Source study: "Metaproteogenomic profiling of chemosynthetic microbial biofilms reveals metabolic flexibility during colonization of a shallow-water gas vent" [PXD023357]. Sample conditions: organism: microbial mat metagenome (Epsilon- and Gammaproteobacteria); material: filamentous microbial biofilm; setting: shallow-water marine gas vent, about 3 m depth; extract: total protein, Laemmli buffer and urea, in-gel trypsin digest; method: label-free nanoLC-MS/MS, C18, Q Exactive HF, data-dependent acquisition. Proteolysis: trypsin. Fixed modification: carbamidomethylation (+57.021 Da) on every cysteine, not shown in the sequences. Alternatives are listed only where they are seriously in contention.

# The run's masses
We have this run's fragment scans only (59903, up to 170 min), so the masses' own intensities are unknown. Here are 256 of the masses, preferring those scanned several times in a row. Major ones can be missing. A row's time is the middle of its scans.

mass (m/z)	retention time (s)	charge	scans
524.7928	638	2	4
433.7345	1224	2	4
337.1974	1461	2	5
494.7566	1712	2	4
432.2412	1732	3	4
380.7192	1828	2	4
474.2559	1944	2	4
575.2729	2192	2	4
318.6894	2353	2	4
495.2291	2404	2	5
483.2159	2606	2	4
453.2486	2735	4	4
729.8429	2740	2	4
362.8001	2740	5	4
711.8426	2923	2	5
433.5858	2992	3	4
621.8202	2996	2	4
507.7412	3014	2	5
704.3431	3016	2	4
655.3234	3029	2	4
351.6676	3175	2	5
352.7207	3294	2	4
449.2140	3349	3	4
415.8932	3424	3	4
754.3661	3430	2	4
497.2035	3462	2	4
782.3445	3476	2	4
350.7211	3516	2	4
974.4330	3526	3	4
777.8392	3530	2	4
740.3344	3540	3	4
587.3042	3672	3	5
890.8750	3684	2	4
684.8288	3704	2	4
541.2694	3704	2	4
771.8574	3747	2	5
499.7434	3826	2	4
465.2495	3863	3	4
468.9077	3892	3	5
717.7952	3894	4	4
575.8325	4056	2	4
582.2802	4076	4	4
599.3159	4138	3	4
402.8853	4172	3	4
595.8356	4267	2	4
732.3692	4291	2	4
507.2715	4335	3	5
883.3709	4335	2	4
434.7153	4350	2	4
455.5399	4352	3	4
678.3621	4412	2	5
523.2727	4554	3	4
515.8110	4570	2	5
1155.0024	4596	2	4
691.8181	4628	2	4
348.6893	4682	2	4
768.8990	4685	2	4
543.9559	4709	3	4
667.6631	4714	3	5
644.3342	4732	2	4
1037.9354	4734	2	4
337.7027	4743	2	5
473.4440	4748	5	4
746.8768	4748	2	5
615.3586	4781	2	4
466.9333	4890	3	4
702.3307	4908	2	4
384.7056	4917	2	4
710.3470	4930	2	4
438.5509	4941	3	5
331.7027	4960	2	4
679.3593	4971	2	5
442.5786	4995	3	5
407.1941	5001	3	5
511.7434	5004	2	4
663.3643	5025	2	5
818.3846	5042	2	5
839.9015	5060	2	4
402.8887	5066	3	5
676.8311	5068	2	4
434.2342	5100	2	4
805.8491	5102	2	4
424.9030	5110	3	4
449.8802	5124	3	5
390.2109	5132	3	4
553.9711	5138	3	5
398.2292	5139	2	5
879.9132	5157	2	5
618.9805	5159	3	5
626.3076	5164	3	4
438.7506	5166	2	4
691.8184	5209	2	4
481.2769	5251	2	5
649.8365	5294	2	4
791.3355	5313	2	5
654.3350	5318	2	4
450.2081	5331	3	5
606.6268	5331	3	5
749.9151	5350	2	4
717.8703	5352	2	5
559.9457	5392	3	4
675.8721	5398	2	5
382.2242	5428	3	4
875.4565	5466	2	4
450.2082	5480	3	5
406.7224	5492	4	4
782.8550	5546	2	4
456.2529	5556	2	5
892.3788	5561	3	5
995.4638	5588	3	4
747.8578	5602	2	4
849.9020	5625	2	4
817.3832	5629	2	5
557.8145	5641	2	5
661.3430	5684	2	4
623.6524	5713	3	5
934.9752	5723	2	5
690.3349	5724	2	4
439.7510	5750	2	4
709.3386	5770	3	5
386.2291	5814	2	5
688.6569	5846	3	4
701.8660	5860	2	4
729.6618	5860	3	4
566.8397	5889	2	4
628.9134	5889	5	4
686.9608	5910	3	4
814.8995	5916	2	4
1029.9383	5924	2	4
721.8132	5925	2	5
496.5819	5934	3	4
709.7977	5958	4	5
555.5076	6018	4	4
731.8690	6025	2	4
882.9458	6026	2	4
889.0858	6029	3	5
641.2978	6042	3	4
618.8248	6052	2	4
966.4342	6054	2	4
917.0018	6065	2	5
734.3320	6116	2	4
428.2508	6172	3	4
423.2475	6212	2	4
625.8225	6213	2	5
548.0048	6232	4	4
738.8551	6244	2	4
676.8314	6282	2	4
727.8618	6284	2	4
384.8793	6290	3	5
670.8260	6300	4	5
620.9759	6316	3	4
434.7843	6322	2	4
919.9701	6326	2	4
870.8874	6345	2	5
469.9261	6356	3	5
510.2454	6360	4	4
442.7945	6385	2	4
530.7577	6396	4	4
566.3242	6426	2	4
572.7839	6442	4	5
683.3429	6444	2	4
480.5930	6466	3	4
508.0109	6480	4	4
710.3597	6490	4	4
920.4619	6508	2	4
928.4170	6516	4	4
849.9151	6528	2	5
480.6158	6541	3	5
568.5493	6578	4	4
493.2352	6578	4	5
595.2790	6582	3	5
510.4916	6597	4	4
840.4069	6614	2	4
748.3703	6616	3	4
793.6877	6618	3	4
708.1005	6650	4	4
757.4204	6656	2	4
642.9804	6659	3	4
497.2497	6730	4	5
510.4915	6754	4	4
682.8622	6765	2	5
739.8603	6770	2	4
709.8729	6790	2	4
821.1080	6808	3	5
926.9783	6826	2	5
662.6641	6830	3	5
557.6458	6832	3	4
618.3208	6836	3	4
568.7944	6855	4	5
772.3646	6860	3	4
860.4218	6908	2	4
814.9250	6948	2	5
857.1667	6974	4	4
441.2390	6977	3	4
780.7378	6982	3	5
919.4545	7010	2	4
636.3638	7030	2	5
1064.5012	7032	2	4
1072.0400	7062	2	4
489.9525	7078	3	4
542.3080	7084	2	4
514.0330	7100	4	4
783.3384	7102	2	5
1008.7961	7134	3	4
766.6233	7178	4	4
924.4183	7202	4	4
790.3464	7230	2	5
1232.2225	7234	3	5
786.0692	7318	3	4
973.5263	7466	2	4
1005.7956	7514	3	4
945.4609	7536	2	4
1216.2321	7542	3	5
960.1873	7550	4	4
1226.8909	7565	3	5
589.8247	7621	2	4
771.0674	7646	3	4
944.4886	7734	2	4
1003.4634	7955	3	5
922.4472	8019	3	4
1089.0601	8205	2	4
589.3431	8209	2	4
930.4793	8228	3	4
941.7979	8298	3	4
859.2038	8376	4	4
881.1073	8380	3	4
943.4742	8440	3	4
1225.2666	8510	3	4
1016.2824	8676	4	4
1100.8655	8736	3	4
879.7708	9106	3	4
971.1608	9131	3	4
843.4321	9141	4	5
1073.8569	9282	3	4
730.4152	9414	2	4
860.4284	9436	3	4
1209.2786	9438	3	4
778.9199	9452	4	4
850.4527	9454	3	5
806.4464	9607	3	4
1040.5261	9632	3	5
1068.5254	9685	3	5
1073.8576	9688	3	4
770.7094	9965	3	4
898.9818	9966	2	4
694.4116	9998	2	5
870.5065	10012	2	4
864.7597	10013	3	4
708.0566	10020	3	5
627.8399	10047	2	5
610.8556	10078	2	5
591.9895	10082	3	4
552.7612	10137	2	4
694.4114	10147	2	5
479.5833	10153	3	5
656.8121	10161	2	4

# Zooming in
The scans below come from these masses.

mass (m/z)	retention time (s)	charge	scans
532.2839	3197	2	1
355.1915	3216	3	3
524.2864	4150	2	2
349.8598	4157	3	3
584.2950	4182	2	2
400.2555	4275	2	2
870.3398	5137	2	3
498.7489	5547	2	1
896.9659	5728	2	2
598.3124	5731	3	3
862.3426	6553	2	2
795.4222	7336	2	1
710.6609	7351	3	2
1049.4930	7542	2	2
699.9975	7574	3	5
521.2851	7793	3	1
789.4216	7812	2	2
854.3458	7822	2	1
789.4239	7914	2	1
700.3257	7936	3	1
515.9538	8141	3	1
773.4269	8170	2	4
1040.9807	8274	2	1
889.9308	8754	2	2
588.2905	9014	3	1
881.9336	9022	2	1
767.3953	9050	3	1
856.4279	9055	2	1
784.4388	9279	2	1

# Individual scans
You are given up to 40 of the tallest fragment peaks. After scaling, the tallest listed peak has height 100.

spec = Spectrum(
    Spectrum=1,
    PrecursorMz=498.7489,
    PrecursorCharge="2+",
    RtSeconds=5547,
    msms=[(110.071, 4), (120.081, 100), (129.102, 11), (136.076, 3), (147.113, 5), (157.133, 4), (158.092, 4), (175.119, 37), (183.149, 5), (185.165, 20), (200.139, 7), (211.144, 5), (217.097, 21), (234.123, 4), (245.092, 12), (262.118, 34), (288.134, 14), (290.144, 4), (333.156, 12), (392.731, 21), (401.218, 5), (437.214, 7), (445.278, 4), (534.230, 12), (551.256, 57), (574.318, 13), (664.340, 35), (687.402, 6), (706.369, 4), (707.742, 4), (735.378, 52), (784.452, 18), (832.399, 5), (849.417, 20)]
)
Match: FNALNFDR - 99%
Ions assigned: immonium F at 120.08 | y1-NH3 at 158.09 | y1 at 175.12 | a2 at 234.12 | b2-NH3 at 245.09 | b2 at 262.12 | y2 at 290.14 | b3 at 333.16 | y3 at 437.21 | y4-NH3 at 534.23 | y4 at 551.26 | y5 at 664.34 | y6 at 735.38 | y7-NH3 at 832.40 | y7 at 849.42

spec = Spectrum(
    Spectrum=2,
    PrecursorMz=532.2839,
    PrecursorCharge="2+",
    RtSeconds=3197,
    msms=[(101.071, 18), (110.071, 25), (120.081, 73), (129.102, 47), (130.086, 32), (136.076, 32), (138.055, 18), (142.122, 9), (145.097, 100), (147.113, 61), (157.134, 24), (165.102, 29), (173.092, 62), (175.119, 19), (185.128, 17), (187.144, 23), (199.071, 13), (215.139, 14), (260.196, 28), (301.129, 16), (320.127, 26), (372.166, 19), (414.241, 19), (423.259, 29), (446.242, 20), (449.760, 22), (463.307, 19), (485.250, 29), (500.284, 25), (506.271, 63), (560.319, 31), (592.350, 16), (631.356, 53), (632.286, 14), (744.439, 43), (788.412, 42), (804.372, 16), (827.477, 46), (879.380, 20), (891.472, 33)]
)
Match: ATM[Oxidation]LYHALK - 98%
Ions assigned: immonium H at 110.07 | y1-H2O at 129.10 | y1-NH3 at 130.09 | immonium Y at 136.08 | a2 at 145.10 | y1 at 147.11 | int(AL-CO) at 157.13 | b2 at 173.09 | int(AL) at 185.13 | y2 at 260.20 | int(YH) at 301.13 | b3 at 320.13 | int(YHA) at 372.17 | y7-CH4SO++ at 414.24 | y7++ at 446.24 | int(LYHA) at 485.25 | precursor-CH4SO++ at 500.28 | y5 at 631.36 | y6 at 744.44 | b7 at 804.37 | y7-CH4SO at 827.48 | y7 at 891.47

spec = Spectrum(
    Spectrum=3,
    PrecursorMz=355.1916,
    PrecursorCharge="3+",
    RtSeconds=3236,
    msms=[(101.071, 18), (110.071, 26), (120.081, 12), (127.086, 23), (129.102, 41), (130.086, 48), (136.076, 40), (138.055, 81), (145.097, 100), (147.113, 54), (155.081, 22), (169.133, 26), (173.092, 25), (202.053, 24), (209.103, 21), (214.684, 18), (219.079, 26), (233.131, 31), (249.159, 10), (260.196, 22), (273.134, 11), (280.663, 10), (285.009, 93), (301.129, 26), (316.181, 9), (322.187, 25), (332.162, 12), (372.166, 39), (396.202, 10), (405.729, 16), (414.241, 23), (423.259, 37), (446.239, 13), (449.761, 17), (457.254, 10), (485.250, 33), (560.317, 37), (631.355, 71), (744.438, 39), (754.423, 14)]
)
Same neutral mass as scan 2, at another charge. The peaks in common include that scan's b2, y1, y2, y5, y6 and y7++.
Match: ATM[Oxidation]LYHALK - 99%
Ions assigned: immonium H at 110.07 | y1-H2O at 129.10 | y1-NH3 at 130.09 | immonium Y at 136.08 | a2 at 145.10 | y1 at 147.11 | b2-H2O at 155.08 | b2 at 173.09 | y2 at 260.20 | y5++ at 316.18 | int(HAL) at 322.19 | int(YHA) at 372.17 | y7-CH4SO++ at 414.24 | y7++ at 446.24 | int(LYHA) at 485.25 | y5 at 631.36 | y6 at 744.44

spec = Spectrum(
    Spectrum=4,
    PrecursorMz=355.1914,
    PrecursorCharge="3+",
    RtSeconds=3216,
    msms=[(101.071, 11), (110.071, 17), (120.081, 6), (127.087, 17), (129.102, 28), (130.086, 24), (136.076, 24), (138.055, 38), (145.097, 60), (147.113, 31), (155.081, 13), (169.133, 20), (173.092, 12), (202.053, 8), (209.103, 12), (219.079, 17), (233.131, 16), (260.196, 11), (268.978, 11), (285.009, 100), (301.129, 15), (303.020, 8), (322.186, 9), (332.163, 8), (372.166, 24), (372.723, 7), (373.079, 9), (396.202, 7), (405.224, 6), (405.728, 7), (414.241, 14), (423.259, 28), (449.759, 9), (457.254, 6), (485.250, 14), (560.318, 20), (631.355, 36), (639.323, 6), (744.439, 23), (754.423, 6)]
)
Same precursor as scan 3 and at about the same time. Shared peaks include that scan's b2, y1, y2, y5 and y6.
Match: ATM[Oxidation]LYHALK - 99%
Ions assigned: immonium H at 110.07 | y1-H2O at 129.10 | y1-NH3 at 130.09 | immonium Y at 136.08 | a2 at 145.10 | y1 at 147.11 | b2-H2O at 155.08 | b2 at 173.09 | y2 at 260.20 | int(HAL) at 322.19 | int(YHA) at 372.17 | y6++ at 372.72 | int(LYHA) at 485.25 | y5 at 631.36 | y6 at 744.44

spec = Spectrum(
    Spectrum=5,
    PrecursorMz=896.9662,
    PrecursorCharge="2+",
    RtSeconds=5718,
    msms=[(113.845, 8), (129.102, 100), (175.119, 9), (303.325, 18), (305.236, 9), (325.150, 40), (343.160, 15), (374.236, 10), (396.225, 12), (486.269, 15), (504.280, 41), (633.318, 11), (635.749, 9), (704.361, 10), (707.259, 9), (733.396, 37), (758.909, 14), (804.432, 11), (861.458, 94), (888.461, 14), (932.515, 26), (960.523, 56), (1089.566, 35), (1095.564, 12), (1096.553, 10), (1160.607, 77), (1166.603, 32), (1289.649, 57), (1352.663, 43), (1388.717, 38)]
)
Match: EFKVEAEVGAPQVAYR - 99%
Ions assigned: y1 at 175.12 | int(APQV) at 396.23 | b4-H2O at 486.27 | b4 at 504.28 | b5 at 633.32 | b6 at 704.36 | y6 at 733.40 | y14++ at 758.91 | y7 at 804.43 | y8 at 861.46 | precursor-NH3++ at 888.46 | y9 at 960.52 | y10 at 1089.57 | y11 at 1160.61 | y12 at 1289.65 | y13 at 1388.72

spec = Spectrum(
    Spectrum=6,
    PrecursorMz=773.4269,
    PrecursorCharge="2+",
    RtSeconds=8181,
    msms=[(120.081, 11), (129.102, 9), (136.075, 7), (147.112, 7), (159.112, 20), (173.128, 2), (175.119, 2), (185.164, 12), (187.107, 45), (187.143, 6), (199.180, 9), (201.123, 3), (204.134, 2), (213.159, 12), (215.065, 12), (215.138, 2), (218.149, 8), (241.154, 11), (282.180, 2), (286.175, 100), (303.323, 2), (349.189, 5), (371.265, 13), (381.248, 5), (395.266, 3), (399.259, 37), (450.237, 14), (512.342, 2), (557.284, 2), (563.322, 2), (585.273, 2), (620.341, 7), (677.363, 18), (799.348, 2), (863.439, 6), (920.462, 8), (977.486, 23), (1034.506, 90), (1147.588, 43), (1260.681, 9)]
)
Match: SVVIIGGGWGGLTMAK - 99%
Ions assigned: y1-H2O at 129.10 | y1 at 147.11 | a2 at 159.11 | int(VI-CO) at 185.16 | b2 at 187.11 | int(LT-CO) at 187.14 | y2-NH3 at 201.12 | int(VI) at 213.16 | int(LT) at 215.14 | y2 at 218.15 | b3 at 286.18 | y3 at 349.19 | a4 at 371.27 | b4-H2O at 381.25 | b4 at 399.26 | y4 at 450.24 | b5 at 512.34 | y5 at 563.32 | y6 at 620.34 | y7 at 677.36 | y8 at 863.44 | y9 at 920.46 | y10 at 977.49 | y11 at 1034.51 | y12 at 1147.59 | y13 at 1260.68

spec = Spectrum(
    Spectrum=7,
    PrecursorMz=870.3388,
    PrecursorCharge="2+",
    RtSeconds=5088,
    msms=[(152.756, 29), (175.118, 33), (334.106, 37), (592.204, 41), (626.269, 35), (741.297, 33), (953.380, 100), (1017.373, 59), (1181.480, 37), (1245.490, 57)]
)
Match: EFAM[Oxidation]DLM[Oxidation]EDYCGAR - 90%
Ions assigned: y1 at 175.12 | int(AM[Oxidation]D) at 334.11 | b5-H2O at 592.20 | y5 at 626.27 | y6 at 741.30 | y8-CH4SO at 953.38 | y8 at 1017.37 | y10-CH4SO at 1181.48 | y10 at 1245.49

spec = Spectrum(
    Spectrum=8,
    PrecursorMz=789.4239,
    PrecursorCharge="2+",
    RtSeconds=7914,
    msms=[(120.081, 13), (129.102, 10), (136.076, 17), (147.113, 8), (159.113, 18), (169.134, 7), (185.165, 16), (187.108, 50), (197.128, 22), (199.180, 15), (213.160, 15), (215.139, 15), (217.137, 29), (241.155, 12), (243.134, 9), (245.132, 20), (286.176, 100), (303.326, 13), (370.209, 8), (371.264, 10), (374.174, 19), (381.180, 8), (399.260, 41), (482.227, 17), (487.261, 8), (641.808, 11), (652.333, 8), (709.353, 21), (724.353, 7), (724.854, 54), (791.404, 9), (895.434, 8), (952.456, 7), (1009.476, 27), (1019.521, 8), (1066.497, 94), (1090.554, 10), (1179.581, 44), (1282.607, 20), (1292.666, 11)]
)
Compared with scan 6, the neutral mass is about 31.99 Da heavier. Shared peaks include scan 6's b2, b3, b4 and y1. Moved by the same mass: scan 6's y3 to 381.18, y4 to 482.23, y6 to 652.33, y7 to 709.35, y8 to 895.43.
Match: SVVIIGGGWGGLTM[Dioxidation]AK - 90%
Ions assigned: y1-H2O at 129.10 | y1 at 147.11 | a2 at 159.11 | int(VI-CO) at 185.17 | b2 at 187.11 | int(LT-H2O) at 197.13 | int(VI) at 213.16 | int(LT) at 215.14 | b3 at 286.18 | a4 at 371.26 | y3 at 381.18 | b4 at 399.26 | y4 at 482.23 | y6 at 652.33 | y7 at 709.35 | y8 at 895.43 | y9 at 952.46 | y10 at 1009.48 | y11 at 1066.50 | y12 at 1179.58 | y13 at 1292.67

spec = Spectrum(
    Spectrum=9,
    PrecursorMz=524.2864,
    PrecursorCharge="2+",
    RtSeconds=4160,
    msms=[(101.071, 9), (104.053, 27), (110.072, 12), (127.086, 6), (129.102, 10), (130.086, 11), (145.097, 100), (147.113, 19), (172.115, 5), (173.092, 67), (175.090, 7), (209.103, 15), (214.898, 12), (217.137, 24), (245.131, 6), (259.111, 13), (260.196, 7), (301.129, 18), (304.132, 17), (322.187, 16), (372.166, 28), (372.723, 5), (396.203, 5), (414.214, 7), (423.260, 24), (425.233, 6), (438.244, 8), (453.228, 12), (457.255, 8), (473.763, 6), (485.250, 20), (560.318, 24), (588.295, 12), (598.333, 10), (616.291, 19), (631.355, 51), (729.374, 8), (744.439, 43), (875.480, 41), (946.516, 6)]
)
Relative to scan 4, this peptide measures about 15.99 Da lighter. The peaks in common include scan 4's b2, y1, y2, y5, y6 and y6++.
Match: ATMLYHALK - 90%; or TAMLYHALK - 10%
Ions assigned (top candidate): immonium M at 104.05 | immonium H at 110.07 | y1-H2O at 129.10 | y1-NH3 at 130.09 | a2 at 145.10 | y1 at 147.11 | b2 at 173.09 | int(HA) at 209.10 | int(ML-CO) at 217.14 | int(ML) at 245.13 | y2 at 260.20 | int(YH) at 301.13 | b3 at 304.13 | int(HAL) at 322.19 | int(YHA) at 372.17 | y6++ at 372.72 | int(LYH) at 414.21 | y7++ at 438.24 | int(LYHA) at 485.25 | y5 at 631.36 | y6 at 744.44 | y7 at 875.48

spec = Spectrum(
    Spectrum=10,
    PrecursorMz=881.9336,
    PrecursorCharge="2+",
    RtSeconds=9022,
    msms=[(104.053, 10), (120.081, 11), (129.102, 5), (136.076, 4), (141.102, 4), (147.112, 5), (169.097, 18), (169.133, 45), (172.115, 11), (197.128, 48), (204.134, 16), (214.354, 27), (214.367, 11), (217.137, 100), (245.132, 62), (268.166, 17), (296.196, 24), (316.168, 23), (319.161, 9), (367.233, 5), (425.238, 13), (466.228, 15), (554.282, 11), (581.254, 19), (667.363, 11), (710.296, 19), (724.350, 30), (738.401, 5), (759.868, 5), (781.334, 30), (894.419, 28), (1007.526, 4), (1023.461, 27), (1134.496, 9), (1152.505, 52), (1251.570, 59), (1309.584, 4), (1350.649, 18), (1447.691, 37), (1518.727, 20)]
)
Match: MIAPVVEELAEDFDGK - 99%
Ions assigned: immonium M at 104.05 | immonium F at 120.08 | y1-H2O at 129.10 | int(AP-CO) at 141.10 | y1 at 147.11 | int(AP) at 169.10 | int(PV-CO) at 169.13 | int(PV) at 197.13 | y2 at 204.13 | a2 at 217.14 | b2 at 245.13 | int(APV) at 268.17 | int(PVV) at 296.20 | b3 at 316.17 | y3 at 319.16 | int(APVV) at 367.23 | int(PVVE) at 425.24 | y4 at 466.23 | int(PVVEE) at 554.28 | y5 at 581.25 | int(PVVEEL) at 667.36 | y6 at 710.30 | y13++ at 724.35 | y14++ at 759.87 | y7 at 781.33 | y8 at 894.42 | y9 at 1023.46 | y10-H2O at 1134.50 | y10 at 1152.51 | y11 at 1251.57 | y12 at 1350.65 | y13 at 1447.69 | y14 at 1518.73

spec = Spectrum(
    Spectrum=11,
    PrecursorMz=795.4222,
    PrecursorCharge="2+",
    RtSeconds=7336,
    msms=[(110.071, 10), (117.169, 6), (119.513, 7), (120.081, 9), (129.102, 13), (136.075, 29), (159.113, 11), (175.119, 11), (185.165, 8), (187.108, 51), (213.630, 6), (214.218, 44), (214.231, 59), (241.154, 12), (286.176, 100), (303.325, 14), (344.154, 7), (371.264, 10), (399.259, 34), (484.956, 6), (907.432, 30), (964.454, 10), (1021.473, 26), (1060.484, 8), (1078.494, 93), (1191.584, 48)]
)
Match: SVVIIGGGWGGLT[Formyl]M[Oxidation]AK - 35%
Ions assigned: y1-H2O at 129.10 | a2 at 159.11 | b2 at 187.11 | b3 at 286.18 | a4 at 371.26 | b4 at 399.26 | y8 at 907.43 | y9 at 964.45 | y10 at 1021.47 | y11-H2O at 1060.48 | y11 at 1078.49 | y12 at 1191.58

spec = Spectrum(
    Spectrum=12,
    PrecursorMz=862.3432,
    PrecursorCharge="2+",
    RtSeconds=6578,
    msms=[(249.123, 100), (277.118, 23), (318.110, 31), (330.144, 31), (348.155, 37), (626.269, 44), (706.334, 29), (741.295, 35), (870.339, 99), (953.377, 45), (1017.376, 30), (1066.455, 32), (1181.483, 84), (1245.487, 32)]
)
Relative to scan 7, the neutral mass is about 15.99 Da lighter. Recurring here: scan 7's y5, y6, y8 and y10.
Match: EFAMDLM[Oxidation]EDYCGAR - 99%
Ions assigned: a2 at 249.12 | b2 at 277.12 | int(AMD) at 318.11 | b3-H2O at 330.14 | b3 at 348.16 | y5 at 626.27 | y6 at 741.30 | y7 at 870.34 | y8-CH4SO at 953.38 | y8 at 1017.38 | y9-CH4SO at 1066.46 | y10-CH4SO at 1181.48 | y10 at 1245.49

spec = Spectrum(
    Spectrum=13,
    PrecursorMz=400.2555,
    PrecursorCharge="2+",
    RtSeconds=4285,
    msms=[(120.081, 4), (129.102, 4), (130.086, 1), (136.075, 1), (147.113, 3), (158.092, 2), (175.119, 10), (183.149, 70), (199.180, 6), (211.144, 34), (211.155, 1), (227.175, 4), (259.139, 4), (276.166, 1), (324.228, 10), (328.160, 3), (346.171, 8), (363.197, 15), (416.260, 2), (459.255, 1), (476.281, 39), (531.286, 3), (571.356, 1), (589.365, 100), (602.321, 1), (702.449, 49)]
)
Match: PLLLSTR - 99%
Ions assigned: y1-NH3 at 158.09 | y1 at 175.12 | a2 at 183.15 | int(LL-CO) at 199.18 | b2 at 211.14 | int(LL) at 227.18 | y2-NH3 at 259.14 | y2 at 276.17 | b3 at 324.23 | y3-NH3 at 346.17 | y3 at 363.20 | y4-NH3 at 459.26 | y4 at 476.28 | y5-H2O at 571.36 | y5 at 589.37 | y6 at 702.45

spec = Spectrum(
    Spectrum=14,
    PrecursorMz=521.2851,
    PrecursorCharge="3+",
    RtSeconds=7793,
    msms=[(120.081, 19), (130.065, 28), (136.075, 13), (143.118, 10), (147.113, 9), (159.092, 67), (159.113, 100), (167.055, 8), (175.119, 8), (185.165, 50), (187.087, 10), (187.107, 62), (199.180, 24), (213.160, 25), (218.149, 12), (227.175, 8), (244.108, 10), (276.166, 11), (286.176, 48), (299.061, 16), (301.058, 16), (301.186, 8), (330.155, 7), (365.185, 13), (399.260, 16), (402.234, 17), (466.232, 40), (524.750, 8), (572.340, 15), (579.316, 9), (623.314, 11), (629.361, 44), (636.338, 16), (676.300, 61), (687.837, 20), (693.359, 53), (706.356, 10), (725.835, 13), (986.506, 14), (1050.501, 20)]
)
Compared with scan 6, this peptide measures about 15.99 Da heavier. Shared peaks include scan 6's b2, b3, b4, y1 and y2. Shifted by that mass: that scan's y3 to 365.19, y4 to 466.23, y5 to 579.32, y6 to 636.34, y7 to 693.36.
Match: SVVIIGGGWGGLTM[Oxidation]AK - 99%
Ions assigned: y1 at 147.11 | immonium W at 159.09 | a2 at 159.11 | int(VI-CO) at 185.17 | b2 at 187.11 | int(II-CO) at 199.18 | int(VI) at 213.16 | y2 at 218.15 | int(II) at 227.18 | int(GW) at 244.11 | b3 at 286.18 | y3-CH4SO at 301.19 | y3 at 365.19 | b4 at 399.26 | y4-CH4SO at 402.23 | y4 at 466.23 | y6-CH4SO at 572.34 | y5 at 579.32 | y7-CH4SO at 629.36 | y6 at 636.34 | y7 at 693.36 | y11-CH4SO at 986.51 | y11 at 1050.50

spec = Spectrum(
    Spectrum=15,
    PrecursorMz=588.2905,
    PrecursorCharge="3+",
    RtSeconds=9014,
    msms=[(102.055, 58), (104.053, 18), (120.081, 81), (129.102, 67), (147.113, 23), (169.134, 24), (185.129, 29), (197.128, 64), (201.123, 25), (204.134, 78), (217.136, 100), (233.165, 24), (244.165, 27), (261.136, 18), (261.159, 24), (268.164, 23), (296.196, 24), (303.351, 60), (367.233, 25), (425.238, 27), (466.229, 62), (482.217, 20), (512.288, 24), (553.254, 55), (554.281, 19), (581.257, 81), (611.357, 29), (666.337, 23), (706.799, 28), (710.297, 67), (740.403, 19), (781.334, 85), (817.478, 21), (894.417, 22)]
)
The same neutral mass as scan 10, at another charge and at about the same time. Recurring here: scan 10's y1, y2, y4, y5, y6, y7 and y8.
Match: MIAPVVEELAEDFDGK - 99%
Ions assigned: immonium E at 102.06 | immonium M at 104.05 | immonium F at 120.08 | y1-H2O at 129.10 | y1 at 147.11 | int(PV-CO) at 169.13 | int(IA) at 185.13 | int(PV) at 197.13 | y2 at 204.13 | a2 at 217.14 | int(APV) at 268.16 | int(PVV) at 296.20 | int(APVV) at 367.23 | int(PVVE) at 425.24 | y4 at 466.23 | b5 at 512.29 | int(PVVEE) at 554.28 | y5 at 581.26 | b6 at 611.36 | y6 at 710.30 | b7 at 740.40 | y7 at 781.33 | y8 at 894.42

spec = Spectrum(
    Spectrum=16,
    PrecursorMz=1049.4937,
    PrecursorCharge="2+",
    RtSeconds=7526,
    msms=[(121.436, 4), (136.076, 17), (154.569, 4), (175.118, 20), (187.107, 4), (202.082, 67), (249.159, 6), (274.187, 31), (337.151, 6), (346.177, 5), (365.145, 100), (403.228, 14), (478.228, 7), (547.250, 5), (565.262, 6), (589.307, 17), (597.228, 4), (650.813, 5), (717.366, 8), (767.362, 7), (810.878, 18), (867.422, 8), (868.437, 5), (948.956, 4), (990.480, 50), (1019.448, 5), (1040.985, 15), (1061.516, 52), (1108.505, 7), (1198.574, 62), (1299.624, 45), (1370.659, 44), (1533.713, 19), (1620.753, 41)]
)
Match: SNYISYATHASWQWEVR - 99%
Ions assigned: immonium Y at 136.08 | y1 at 175.12 | b2 at 202.08 | y2 at 274.19 | a3 at 337.15 | b3 at 365.15 | y3 at 403.23 | b4 at 478.23 | b5-H2O at 547.25 | b5 at 565.26 | y4 at 589.31 | y5 at 717.37 | y12++ at 767.36 | y13++ at 810.88 | y14++ at 867.42 | y15++ at 948.96 | y7 at 990.48 | b9-H2O at 1019.45 | precursor-NH3++ at 1040.99 | y8 at 1061.52 | b10 at 1108.51 | y9 at 1198.57 | y10 at 1299.62 | y11 at 1370.66 | y12 at 1533.71 | y13 at 1620.75

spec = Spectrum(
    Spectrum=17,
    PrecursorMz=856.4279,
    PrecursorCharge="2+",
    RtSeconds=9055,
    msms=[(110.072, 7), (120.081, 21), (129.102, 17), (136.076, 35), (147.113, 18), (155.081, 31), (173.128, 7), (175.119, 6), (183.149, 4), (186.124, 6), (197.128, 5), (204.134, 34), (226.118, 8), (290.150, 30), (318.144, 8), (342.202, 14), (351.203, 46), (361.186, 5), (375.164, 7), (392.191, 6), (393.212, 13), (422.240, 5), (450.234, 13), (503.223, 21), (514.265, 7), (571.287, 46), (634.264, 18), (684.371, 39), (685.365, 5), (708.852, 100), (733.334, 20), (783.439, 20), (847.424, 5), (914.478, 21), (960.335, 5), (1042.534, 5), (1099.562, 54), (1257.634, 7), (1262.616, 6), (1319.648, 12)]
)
Match: [Gln->pyro-Glu]-QIAPGYGQMVLGYFGK - 99%
Ions assigned: immonium F at 120.08 | y1-H2O at 129.10 | immonium Y at 136.08 | y1 at 147.11 | int(PG) at 155.08 | y2-H2O at 186.12 | a2 at 197.13 | y2 at 204.13 | int(APG) at 226.12 | int(PGY) at 318.14 | y3 at 351.20 | int(PGYG) at 375.16 | b4 at 393.21 | a5 at 422.24 | b5 at 450.23 | int(PGYGQ) at 503.22 | y4 at 514.27 | y5 at 571.29 | int(PGYGQM) at 634.26 | y6 at 684.37 | y13++ at 708.85 | y7 at 783.44 | precursor-H2O++ at 847.42 | y8 at 914.48 | y9 at 1042.53 | y10 at 1099.56 | y11 at 1262.62 | y12 at 1319.65

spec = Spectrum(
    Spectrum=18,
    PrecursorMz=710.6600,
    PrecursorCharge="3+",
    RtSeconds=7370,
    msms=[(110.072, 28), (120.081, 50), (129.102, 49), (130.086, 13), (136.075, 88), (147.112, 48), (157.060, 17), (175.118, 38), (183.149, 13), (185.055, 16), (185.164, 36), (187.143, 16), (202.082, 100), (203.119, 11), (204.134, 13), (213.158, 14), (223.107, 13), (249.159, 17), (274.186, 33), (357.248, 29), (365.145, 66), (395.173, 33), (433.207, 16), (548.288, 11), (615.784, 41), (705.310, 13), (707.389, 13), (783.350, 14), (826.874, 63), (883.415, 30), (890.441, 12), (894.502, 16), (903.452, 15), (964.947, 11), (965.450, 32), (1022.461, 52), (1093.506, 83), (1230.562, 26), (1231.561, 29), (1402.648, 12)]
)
Match: SNYISYATHASW[Dioxidation]QWEVR - 40%; or SNYISYATHASWQW[Dioxidation]EVR - 35%
Ions assigned (top candidate): immonium H at 110.07 | immonium Y at 136.08 | y1 at 175.12 | b2-NH3 at 185.06 | b2 at 202.08 | y2 at 274.19 | b3 at 365.15 | y9++ at 615.78 | y13++ at 826.87 | y14++ at 883.42 | y15++ at 964.95 | y7 at 1022.46 | y8 at 1093.51 | y9 at 1230.56 | y9 isotope at 1231.56 | y11 at 1402.65

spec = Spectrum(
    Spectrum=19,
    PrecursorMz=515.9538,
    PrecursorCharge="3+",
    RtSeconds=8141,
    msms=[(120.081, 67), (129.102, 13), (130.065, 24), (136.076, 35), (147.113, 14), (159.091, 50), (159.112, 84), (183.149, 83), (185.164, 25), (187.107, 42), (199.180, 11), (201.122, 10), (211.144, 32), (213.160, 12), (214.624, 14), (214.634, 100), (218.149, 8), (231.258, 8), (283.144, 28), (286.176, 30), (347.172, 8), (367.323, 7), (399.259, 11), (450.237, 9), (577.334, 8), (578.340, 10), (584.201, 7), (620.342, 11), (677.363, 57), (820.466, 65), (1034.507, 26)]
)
Same neutral mass as scan 6, at another charge. The peaks in common include scan 6's b3, b4, y1, y2, y4, y6, y7 and y11.
Match: SVVIIGGGWGGLTMAK - 99%
Ions assigned: y1-H2O at 129.10 | y1 at 147.11 | immonium W at 159.09 | a2 at 159.11 | b2 at 187.11 | y2-NH3 at 201.12 | y2 at 218.15 | b3 at 286.18 | b4 at 399.26 | y4 at 450.24 | y6 at 620.34 | y7 at 677.36 | y11 at 1034.51

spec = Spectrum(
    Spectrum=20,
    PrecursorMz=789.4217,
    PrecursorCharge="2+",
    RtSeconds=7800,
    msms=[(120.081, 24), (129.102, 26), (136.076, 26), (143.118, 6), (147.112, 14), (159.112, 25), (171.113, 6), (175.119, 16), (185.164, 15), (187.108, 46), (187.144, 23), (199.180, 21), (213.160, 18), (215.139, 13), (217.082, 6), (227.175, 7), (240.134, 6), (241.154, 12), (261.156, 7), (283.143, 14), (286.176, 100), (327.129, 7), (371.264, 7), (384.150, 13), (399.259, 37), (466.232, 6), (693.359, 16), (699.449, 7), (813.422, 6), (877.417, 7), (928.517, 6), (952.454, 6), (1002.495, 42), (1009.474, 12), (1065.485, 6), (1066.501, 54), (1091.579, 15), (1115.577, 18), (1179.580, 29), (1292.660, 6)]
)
Compared with scan 14, the neutral mass is about 16.00 Da heavier. The peaks in common include that scan's b2, b3, b4, y1, y4 and y7. Shifted by that mass: that scan's y11 to 1066.50.
Match: SVVIIGGGW[Oxidation]GGLTM[Oxidation]AK - 75%
Ions assigned: y1-H2O at 129.10 | int(IG-CO) at 143.12 | y1 at 147.11 | a2 at 159.11 | int(IG) at 171.11 | int(VI-CO) at 185.16 | b2 at 187.11 | int(LT-CO) at 187.14 | int(II-CO) at 199.18 | int(VI) at 213.16 | int(LT) at 215.14 | int(II) at 227.18 | b3 at 286.18 | a4 at 371.26 | b4 at 399.26 | y4 at 466.23 | y7 at 693.36 | y8-H2O at 877.42 | y9 at 952.45 | y11-CH4SO at 1002.50 | y10 at 1009.47 | y11 at 1066.50 | y12-CH4SO at 1115.58 | y12 at 1179.58 | y13 at 1292.66

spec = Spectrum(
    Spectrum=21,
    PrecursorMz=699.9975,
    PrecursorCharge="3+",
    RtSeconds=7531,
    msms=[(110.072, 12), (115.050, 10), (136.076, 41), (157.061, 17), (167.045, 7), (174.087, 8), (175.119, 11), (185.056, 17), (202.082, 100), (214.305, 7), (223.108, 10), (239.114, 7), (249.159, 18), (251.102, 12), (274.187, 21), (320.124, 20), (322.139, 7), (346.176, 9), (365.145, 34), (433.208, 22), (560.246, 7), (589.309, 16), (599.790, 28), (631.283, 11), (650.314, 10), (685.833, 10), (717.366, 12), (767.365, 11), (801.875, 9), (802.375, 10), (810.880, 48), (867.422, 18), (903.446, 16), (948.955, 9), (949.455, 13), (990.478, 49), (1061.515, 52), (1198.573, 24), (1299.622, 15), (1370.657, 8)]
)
The same neutral mass as scan 16, at another charge and at about the same time. Shared peaks include scan 16's y8, y9, y10, y11, y12++, y13++, y14++ and y15++.
Match: SNYISYATHASWQWEVR - 99%
Ions assigned: immonium H at 110.07 | immonium Y at 136.08 | a2 at 174.09 | y1 at 175.12 | b2-NH3 at 185.06 | b2 at 202.08 | int(SY-CO) at 223.11 | int(TH) at 239.11 | int(SY) at 251.10 | y2 at 274.19 | int(SYA) at 322.14 | b3 at 365.15 | y4 at 589.31 | y9++ at 599.79 | y10++ at 650.31 | y11++ at 685.83 | y5 at 717.37 | y12++ at 767.37 | y13-H2O++ at 801.88 | y13-NH3++ at 802.38 | y13++ at 810.88 | y14++ at 867.42 | y6 at 903.45 | y15++ at 948.96 | y15++ isotope at 949.46 | y7 at 990.48 | y8 at 1061.52 | y9 at 1198.57 | y10 at 1299.62 | y11 at 1370.66

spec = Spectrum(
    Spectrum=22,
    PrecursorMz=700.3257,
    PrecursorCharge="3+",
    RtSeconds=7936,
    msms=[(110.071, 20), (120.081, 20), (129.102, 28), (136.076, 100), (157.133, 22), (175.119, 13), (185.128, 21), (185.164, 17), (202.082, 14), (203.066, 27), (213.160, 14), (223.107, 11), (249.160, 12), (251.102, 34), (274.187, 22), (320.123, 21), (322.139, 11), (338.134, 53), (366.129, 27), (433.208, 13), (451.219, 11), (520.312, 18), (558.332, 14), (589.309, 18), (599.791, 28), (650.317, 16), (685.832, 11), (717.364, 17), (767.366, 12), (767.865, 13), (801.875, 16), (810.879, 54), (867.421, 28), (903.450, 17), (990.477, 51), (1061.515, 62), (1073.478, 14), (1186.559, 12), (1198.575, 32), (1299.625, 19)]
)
Relative to scan 16, the neutral mass is about 0.98 Da heavier. The peaks in common include that scan's y5, y7, y8, y9, y10, y12++, y13++ and y14++. Shifted by that mass: that scan's b2 to 203.07, b3 to 366.13.
Match: SN[Deamidated]YISYATHASWQWEVR - 95%
Ions assigned: immonium H at 110.07 | immonium Y at 136.08 | y1 at 175.12 | b2 at 203.07 | int(SY-CO) at 223.11 | int(SY) at 251.10 | y2 at 274.19 | int(SYA) at 322.14 | a3 at 338.13 | b3 at 366.13 | y4 at 589.31 | y9++ at 599.79 | y10++ at 650.32 | y11++ at 685.83 | y5 at 717.36 | y12++ at 767.37 | y12++ isotope at 767.87 | y13-H2O++ at 801.88 | y13++ at 810.88 | y14++ at 867.42 | y6 at 903.45 | y7 at 990.48 | y8 at 1061.52 | y9 at 1198.58 | y10 at 1299.63

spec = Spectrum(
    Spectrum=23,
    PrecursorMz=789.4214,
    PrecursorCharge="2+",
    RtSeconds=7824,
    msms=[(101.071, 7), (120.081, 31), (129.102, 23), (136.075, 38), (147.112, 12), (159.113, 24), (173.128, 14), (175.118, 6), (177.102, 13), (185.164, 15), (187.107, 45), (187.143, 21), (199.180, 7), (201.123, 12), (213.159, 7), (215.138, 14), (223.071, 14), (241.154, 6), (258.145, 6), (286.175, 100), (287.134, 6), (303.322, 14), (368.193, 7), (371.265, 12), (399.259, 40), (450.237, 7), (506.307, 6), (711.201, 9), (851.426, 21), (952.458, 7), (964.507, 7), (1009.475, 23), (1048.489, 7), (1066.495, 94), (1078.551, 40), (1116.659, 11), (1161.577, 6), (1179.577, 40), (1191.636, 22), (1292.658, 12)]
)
Same precursor as scan 8. A modification may sit on another residue here, which would move the fragments between the two sites. Shared peaks include scan 8's b3, b4, y1, y9, y10, y11, y12 and y13.
Match: SVVIIGGGW[Dioxidation]GGLTMAK - 80%
Ions assigned: y1-H2O at 129.10 | y1 at 147.11 | a2 at 159.11 | int(VI-CO) at 185.16 | b2 at 187.11 | int(LT-CO) at 187.14 | y2-NH3 at 201.12 | int(VI) at 213.16 | int(LT) at 215.14 | b3 at 286.18 | a4 at 371.27 | b4 at 399.26 | y4 at 450.24 | y9 at 952.46 | y10 at 1009.48 | y11-H2O at 1048.49 | y11 at 1066.50 | y12-H2O at 1161.58 | y12 at 1179.58 | y13 at 1292.66

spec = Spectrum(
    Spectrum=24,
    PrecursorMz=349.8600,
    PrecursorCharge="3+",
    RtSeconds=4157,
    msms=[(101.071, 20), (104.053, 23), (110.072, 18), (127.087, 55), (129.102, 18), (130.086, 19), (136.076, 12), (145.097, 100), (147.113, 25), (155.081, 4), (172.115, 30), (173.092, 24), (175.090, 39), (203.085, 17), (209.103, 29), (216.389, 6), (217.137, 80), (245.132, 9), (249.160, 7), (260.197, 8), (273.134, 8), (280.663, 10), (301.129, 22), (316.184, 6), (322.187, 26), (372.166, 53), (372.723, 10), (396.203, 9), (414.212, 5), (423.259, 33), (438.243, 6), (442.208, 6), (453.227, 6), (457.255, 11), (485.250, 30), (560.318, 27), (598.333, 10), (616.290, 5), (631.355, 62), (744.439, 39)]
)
Same neutral mass as scan 9, in a different charge state and at about the same time. Recurring here: that scan's b2, y1, y2, y5, y6, y6++ and y7++.
Match: ATMLYHALK - 99%
Ions assigned: immonium M at 104.05 | immonium H at 110.07 | y1-H2O at 129.10 | y1-NH3 at 130.09 | immonium Y at 136.08 | a2 at 145.10 | y1 at 147.11 | b2-H2O at 155.08 | b2 at 173.09 | y2 at 260.20 | y5++ at 316.18 | int(HAL) at 322.19 | int(YHA) at 372.17 | y6++ at 372.72 | int(LYH) at 414.21 | y7++ at 438.24 | int(LYHA) at 485.25 | y5 at 631.36 | y6 at 744.44

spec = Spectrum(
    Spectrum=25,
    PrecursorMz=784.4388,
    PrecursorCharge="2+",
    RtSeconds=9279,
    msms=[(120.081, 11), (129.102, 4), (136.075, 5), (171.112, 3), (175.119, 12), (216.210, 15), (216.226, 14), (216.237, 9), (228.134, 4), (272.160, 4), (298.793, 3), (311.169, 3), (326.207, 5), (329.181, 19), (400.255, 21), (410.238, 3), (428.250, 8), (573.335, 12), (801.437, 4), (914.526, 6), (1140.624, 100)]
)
Match: TGLGVPELIDAIVDR - 99%
Ions assigned: int(GL) at 171.11 | y1 at 175.12 | int(GLG) at 228.13 | b3 at 272.16 | b4-H2O at 311.17 | b4 at 329.18 | a5 at 400.26 | b5-H2O at 410.24 | b5 at 428.25 | y5 at 573.34 | y7 at 801.44 | y8 at 914.53 | y10 at 1140.62

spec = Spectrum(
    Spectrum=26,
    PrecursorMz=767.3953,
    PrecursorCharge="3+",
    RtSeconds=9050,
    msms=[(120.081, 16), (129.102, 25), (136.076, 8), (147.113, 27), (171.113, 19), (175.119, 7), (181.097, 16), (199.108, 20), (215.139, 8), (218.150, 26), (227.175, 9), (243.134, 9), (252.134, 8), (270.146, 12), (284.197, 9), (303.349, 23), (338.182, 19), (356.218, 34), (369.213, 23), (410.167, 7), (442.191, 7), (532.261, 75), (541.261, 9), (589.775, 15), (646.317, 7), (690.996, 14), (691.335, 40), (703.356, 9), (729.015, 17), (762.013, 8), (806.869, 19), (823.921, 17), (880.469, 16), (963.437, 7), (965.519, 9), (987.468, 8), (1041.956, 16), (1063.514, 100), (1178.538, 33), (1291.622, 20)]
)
Match: GDPTAVLLEILDPEQNKEYR - 90%
Ions assigned: immonium Y at 136.08 | int(AV) at 171.11 | y1 at 175.12 | int(PT-H2O) at 181.10 | int(PT) at 199.11 | int(LE-CO) at 215.14 | int(LL) at 227.18 | int(LE) at 243.13 | int(PTA-H2O) at 252.13 | int(PTA) at 270.15 | int(AVL) at 284.20 | y2 at 338.18 | int(LLE) at 356.22 | int(PTAV) at 369.21 | b5 at 442.19 | y8++ at 532.26 | b6 at 541.26 | y9++ at 589.78 | y10++ at 646.32 | y13++ at 823.92 | y14++ at 880.47 | y16++ at 965.52 | y8 at 1063.51 | y9 at 1178.54 | y10 at 1291.62

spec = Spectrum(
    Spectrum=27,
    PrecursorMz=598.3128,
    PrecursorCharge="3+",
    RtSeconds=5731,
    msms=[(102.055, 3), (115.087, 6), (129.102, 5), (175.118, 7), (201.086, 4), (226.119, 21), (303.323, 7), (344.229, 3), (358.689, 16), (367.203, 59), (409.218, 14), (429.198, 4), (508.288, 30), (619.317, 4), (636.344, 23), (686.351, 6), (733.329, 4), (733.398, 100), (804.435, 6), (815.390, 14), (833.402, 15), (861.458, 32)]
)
The same neutral mass as scan 5, in a different charge state and at about the same time. Recurring here: that scan's y1, y6, y7 and y8.
Match: EFKVEAEVGAPQVAYR - 99%
Ions assigned: a1 at 102.06 | y1 at 175.12 | int(EA) at 201.09 | int(PQ) at 226.12 | y6-NH3++ at 358.69 | y6++ at 367.20 | y3 at 409.22 | int(VEAE) at 429.20 | y4 at 508.29 | y5-NH3 at 619.32 | y5 at 636.34 | b6-H2O at 686.35 | y6 at 733.40 | y7 at 804.44 | b7-H2O at 815.39 | b7 at 833.40 | y8 at 861.46

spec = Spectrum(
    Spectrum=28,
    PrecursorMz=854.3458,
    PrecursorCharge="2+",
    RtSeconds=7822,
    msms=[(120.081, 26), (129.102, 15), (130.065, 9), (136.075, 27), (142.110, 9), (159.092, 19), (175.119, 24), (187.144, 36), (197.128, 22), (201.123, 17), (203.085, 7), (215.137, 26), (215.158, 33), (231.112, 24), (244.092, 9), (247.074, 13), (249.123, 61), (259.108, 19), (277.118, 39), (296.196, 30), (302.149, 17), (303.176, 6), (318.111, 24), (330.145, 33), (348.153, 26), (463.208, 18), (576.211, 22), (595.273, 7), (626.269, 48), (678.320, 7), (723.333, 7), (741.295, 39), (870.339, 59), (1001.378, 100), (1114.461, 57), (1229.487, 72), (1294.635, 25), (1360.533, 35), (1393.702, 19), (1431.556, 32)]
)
Against scan 12, the neutral mass is about 15.99 Da lighter. Shared peaks include that scan's b2, b3, y5, y6 and y7. Moved by the same mass: scan 12's y8 to 1001.38, y10 to 1229.49.
Match: EFAMDLMEDYCGAR - 99%
Ions assigned: immonium F at 120.08 | immonium Y at 136.08 | y1 at 175.12 | int(AM) at 203.09 | int(MD) at 247.07 | a2 at 249.12 | b2-H2O at 259.11 | b2 at 277.12 | y3 at 303.18 | int(AMD) at 318.11 | b3-H2O at 330.15 | b3 at 348.15 | y4 at 463.21 | b5-H2O at 576.21 | y5 at 626.27 | y6 at 741.30 | y7 at 870.34 | y8 at 1001.38 | y9 at 1114.46 | y10 at 1229.49 | y11 at 1360.53 | y12 at 1431.56

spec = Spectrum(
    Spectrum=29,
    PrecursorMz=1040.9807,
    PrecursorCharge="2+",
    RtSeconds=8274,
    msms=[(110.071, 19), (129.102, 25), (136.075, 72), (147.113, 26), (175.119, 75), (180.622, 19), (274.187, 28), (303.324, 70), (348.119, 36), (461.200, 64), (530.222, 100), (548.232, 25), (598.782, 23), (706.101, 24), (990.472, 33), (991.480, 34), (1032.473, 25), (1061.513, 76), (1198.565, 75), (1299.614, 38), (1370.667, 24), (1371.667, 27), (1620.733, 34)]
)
Compared with scan 21, the neutral mass is about 17.02 Da lighter. The peaks in common include scan 21's y1, y2, y7, y8, y9, y10 and y11. Shifted by that mass: scan 21's b3 to 348.12.
Match: SN[Ammonia-loss]YISYATHASWQWEVR - 70%
Ions assigned: immonium H at 110.07 | immonium Y at 136.08 | y1 at 175.12 | y2 at 274.19 | b3 at 348.12 | b4 at 461.20 | b5-H2O at 530.22 | b5 at 548.23 | y7 at 990.47 | y7 isotope at 991.48 | precursor-NH3++ at 1032.47 | y8 at 1061.51 | y9 at 1198.57 | y10 at 1299.61 | y11 at 1370.67 | y11 isotope at 1371.67 | y13 at 1620.73

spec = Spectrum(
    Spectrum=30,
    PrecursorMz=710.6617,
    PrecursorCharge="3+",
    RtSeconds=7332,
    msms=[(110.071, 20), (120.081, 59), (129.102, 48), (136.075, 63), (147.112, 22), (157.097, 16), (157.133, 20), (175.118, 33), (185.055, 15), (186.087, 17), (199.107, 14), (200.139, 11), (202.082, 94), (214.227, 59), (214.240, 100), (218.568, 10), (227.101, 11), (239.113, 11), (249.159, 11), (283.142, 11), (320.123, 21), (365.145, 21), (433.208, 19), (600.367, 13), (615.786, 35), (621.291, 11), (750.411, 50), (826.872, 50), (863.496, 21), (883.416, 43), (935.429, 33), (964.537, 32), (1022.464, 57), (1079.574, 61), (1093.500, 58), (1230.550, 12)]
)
Relative to scan 16, this peptide measures about 31.99 Da heavier. Shared peaks include that scan's b2, b3 and y1. Moved by the same mass, divided by the ion's charge: scan 16's y4 to 621.29, y7 to 1022.46, y8 to 1093.50, y9 to 1230.55, y13++ to 826.87.
Match: SNYISYATHASWQW[Dioxidation]EVR - 75%; or SNYISYATHASW[Dioxidation]QWEVR - 10%
Ions assigned (top candidate): immonium H at 110.07 | immonium Y at 136.08 | y1 at 175.12 | b2-NH3 at 185.06 | b2 at 202.08 | int(TH) at 239.11 | b3 at 365.15 | y9++ at 615.79 | y4 at 621.29 | y13++ at 826.87 | y14++ at 883.42 | y6 at 935.43 | y7 at 1022.46 | y8 at 1093.50 | y9 at 1230.55

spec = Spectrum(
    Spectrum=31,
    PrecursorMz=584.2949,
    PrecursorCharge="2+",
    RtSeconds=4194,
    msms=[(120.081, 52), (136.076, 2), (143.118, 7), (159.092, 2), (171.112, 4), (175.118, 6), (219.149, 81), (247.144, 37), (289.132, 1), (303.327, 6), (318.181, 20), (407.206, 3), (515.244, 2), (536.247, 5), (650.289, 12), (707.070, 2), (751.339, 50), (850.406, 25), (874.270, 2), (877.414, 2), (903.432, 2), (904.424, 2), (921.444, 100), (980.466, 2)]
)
Match: FVAVTNEMTR - 99%
Ions assigned: immonium F at 120.08 | int(VA-CO) at 143.12 | int(VA) at 171.11 | y1 at 175.12 | a2 at 219.15 | b2 at 247.14 | b3 at 318.18 | y3 at 407.21 | y4 at 536.25 | y5 at 650.29 | y6 at 751.34 | y7 at 850.41 | y8-H2O at 903.43 | y8-NH3 at 904.42 | y8 at 921.44

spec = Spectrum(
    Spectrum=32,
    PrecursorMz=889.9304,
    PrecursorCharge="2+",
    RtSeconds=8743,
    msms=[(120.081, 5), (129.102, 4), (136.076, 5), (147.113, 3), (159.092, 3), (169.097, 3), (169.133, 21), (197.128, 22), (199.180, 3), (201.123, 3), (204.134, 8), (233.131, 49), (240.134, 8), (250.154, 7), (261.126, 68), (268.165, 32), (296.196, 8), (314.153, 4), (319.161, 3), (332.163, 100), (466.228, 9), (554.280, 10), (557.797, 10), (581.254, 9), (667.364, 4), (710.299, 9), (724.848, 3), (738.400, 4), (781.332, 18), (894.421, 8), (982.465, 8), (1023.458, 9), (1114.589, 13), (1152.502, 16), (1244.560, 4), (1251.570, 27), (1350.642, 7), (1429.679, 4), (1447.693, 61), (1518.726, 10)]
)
Against scan 10, the neutral mass is about 15.99 Da heavier. Shared peaks include that scan's y7, y8, y9, y10, y11, y12, y13 and y14. Shifted by that mass: that scan's b2 to 261.13, b3 to 332.16.
Match: M[Oxidation]IAPVVEELAEDFDGK - 99%
Ions assigned: immonium F at 120.08 | y1-H2O at 129.10 | y1 at 147.11 | int(AP) at 169.10 | b2-CH4SO at 197.13 | y2 at 204.13 | a2 at 233.13 | b2 at 261.13 | b3-CH4SO at 268.17 | int(PVV) at 296.20 | b3-H2O at 314.15 | y3 at 319.16 | b3 at 332.16 | y4 at 466.23 | int(PVVEE) at 554.28 | y5 at 581.25 | int(PVVEEL) at 667.36 | y6 at 710.30 | y7 at 781.33 | y8 at 894.42 | y9 at 1023.46 | y10 at 1152.50 | y11 at 1251.57 | y12 at 1350.64 | y13-H2O at 1429.68 | y13 at 1447.69 | y14 at 1518.73

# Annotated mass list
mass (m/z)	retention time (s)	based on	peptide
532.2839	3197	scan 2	ATM[Oxidation]LYHALK
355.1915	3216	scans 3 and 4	ATM[Oxidation]LYHALK
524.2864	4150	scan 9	ATMLYHALK
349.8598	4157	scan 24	ATMLYHALK
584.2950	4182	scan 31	FVAVTNEMTR
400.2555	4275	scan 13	PLLLSTR
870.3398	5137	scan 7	EFAM[Oxidation]DLM[Oxidation]EDYCGAR
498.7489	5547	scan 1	FNALNFDR
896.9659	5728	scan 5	EFKVEAEVGAPQVAYR
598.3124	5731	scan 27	EFKVEAEVGAPQVAYR
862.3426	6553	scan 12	EFAMDLM[Oxidation]EDYCGAR
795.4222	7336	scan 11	SVVIIGGGWGGLT[Formyl]M[Oxidation]AK (only a guess)
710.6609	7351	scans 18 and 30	SNYISYATHASWQW[Dioxidation]EVR (site uncertain)
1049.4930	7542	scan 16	SNYISYATHASWQWEVR
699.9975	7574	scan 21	SNYISYATHASWQWEVR
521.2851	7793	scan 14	SVVIIGGGWGGLTM[Oxidation]AK
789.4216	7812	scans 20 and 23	SVVIIGGGW[Dioxidation]GGLTMAK (uncertain)
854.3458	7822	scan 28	EFAMDLMEDYCGAR
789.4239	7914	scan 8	SVVIIGGGWGGLTM[Dioxidation]AK
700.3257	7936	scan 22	SN[Deamidated]YISYATHASWQWEVR
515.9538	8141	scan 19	SVVIIGGGWGGLTMAK
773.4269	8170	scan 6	SVVIIGGGWGGLTMAK
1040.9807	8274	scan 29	SN[Ammonia-loss]YISYATHASWQWEVR (uncertain)
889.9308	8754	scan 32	M[Oxidation]IAPVVEELAEDFDGK
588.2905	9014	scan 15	MIAPVVEELAEDFDGK
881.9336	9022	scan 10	MIAPVVEELAEDFDGK
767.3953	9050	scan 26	GDPTAVLLEILDPEQNKEYR
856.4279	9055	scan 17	[Gln->pyro-Glu]-QIAPGYGQMVLGYFGK
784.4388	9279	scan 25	TGLGVPELIDAIVDR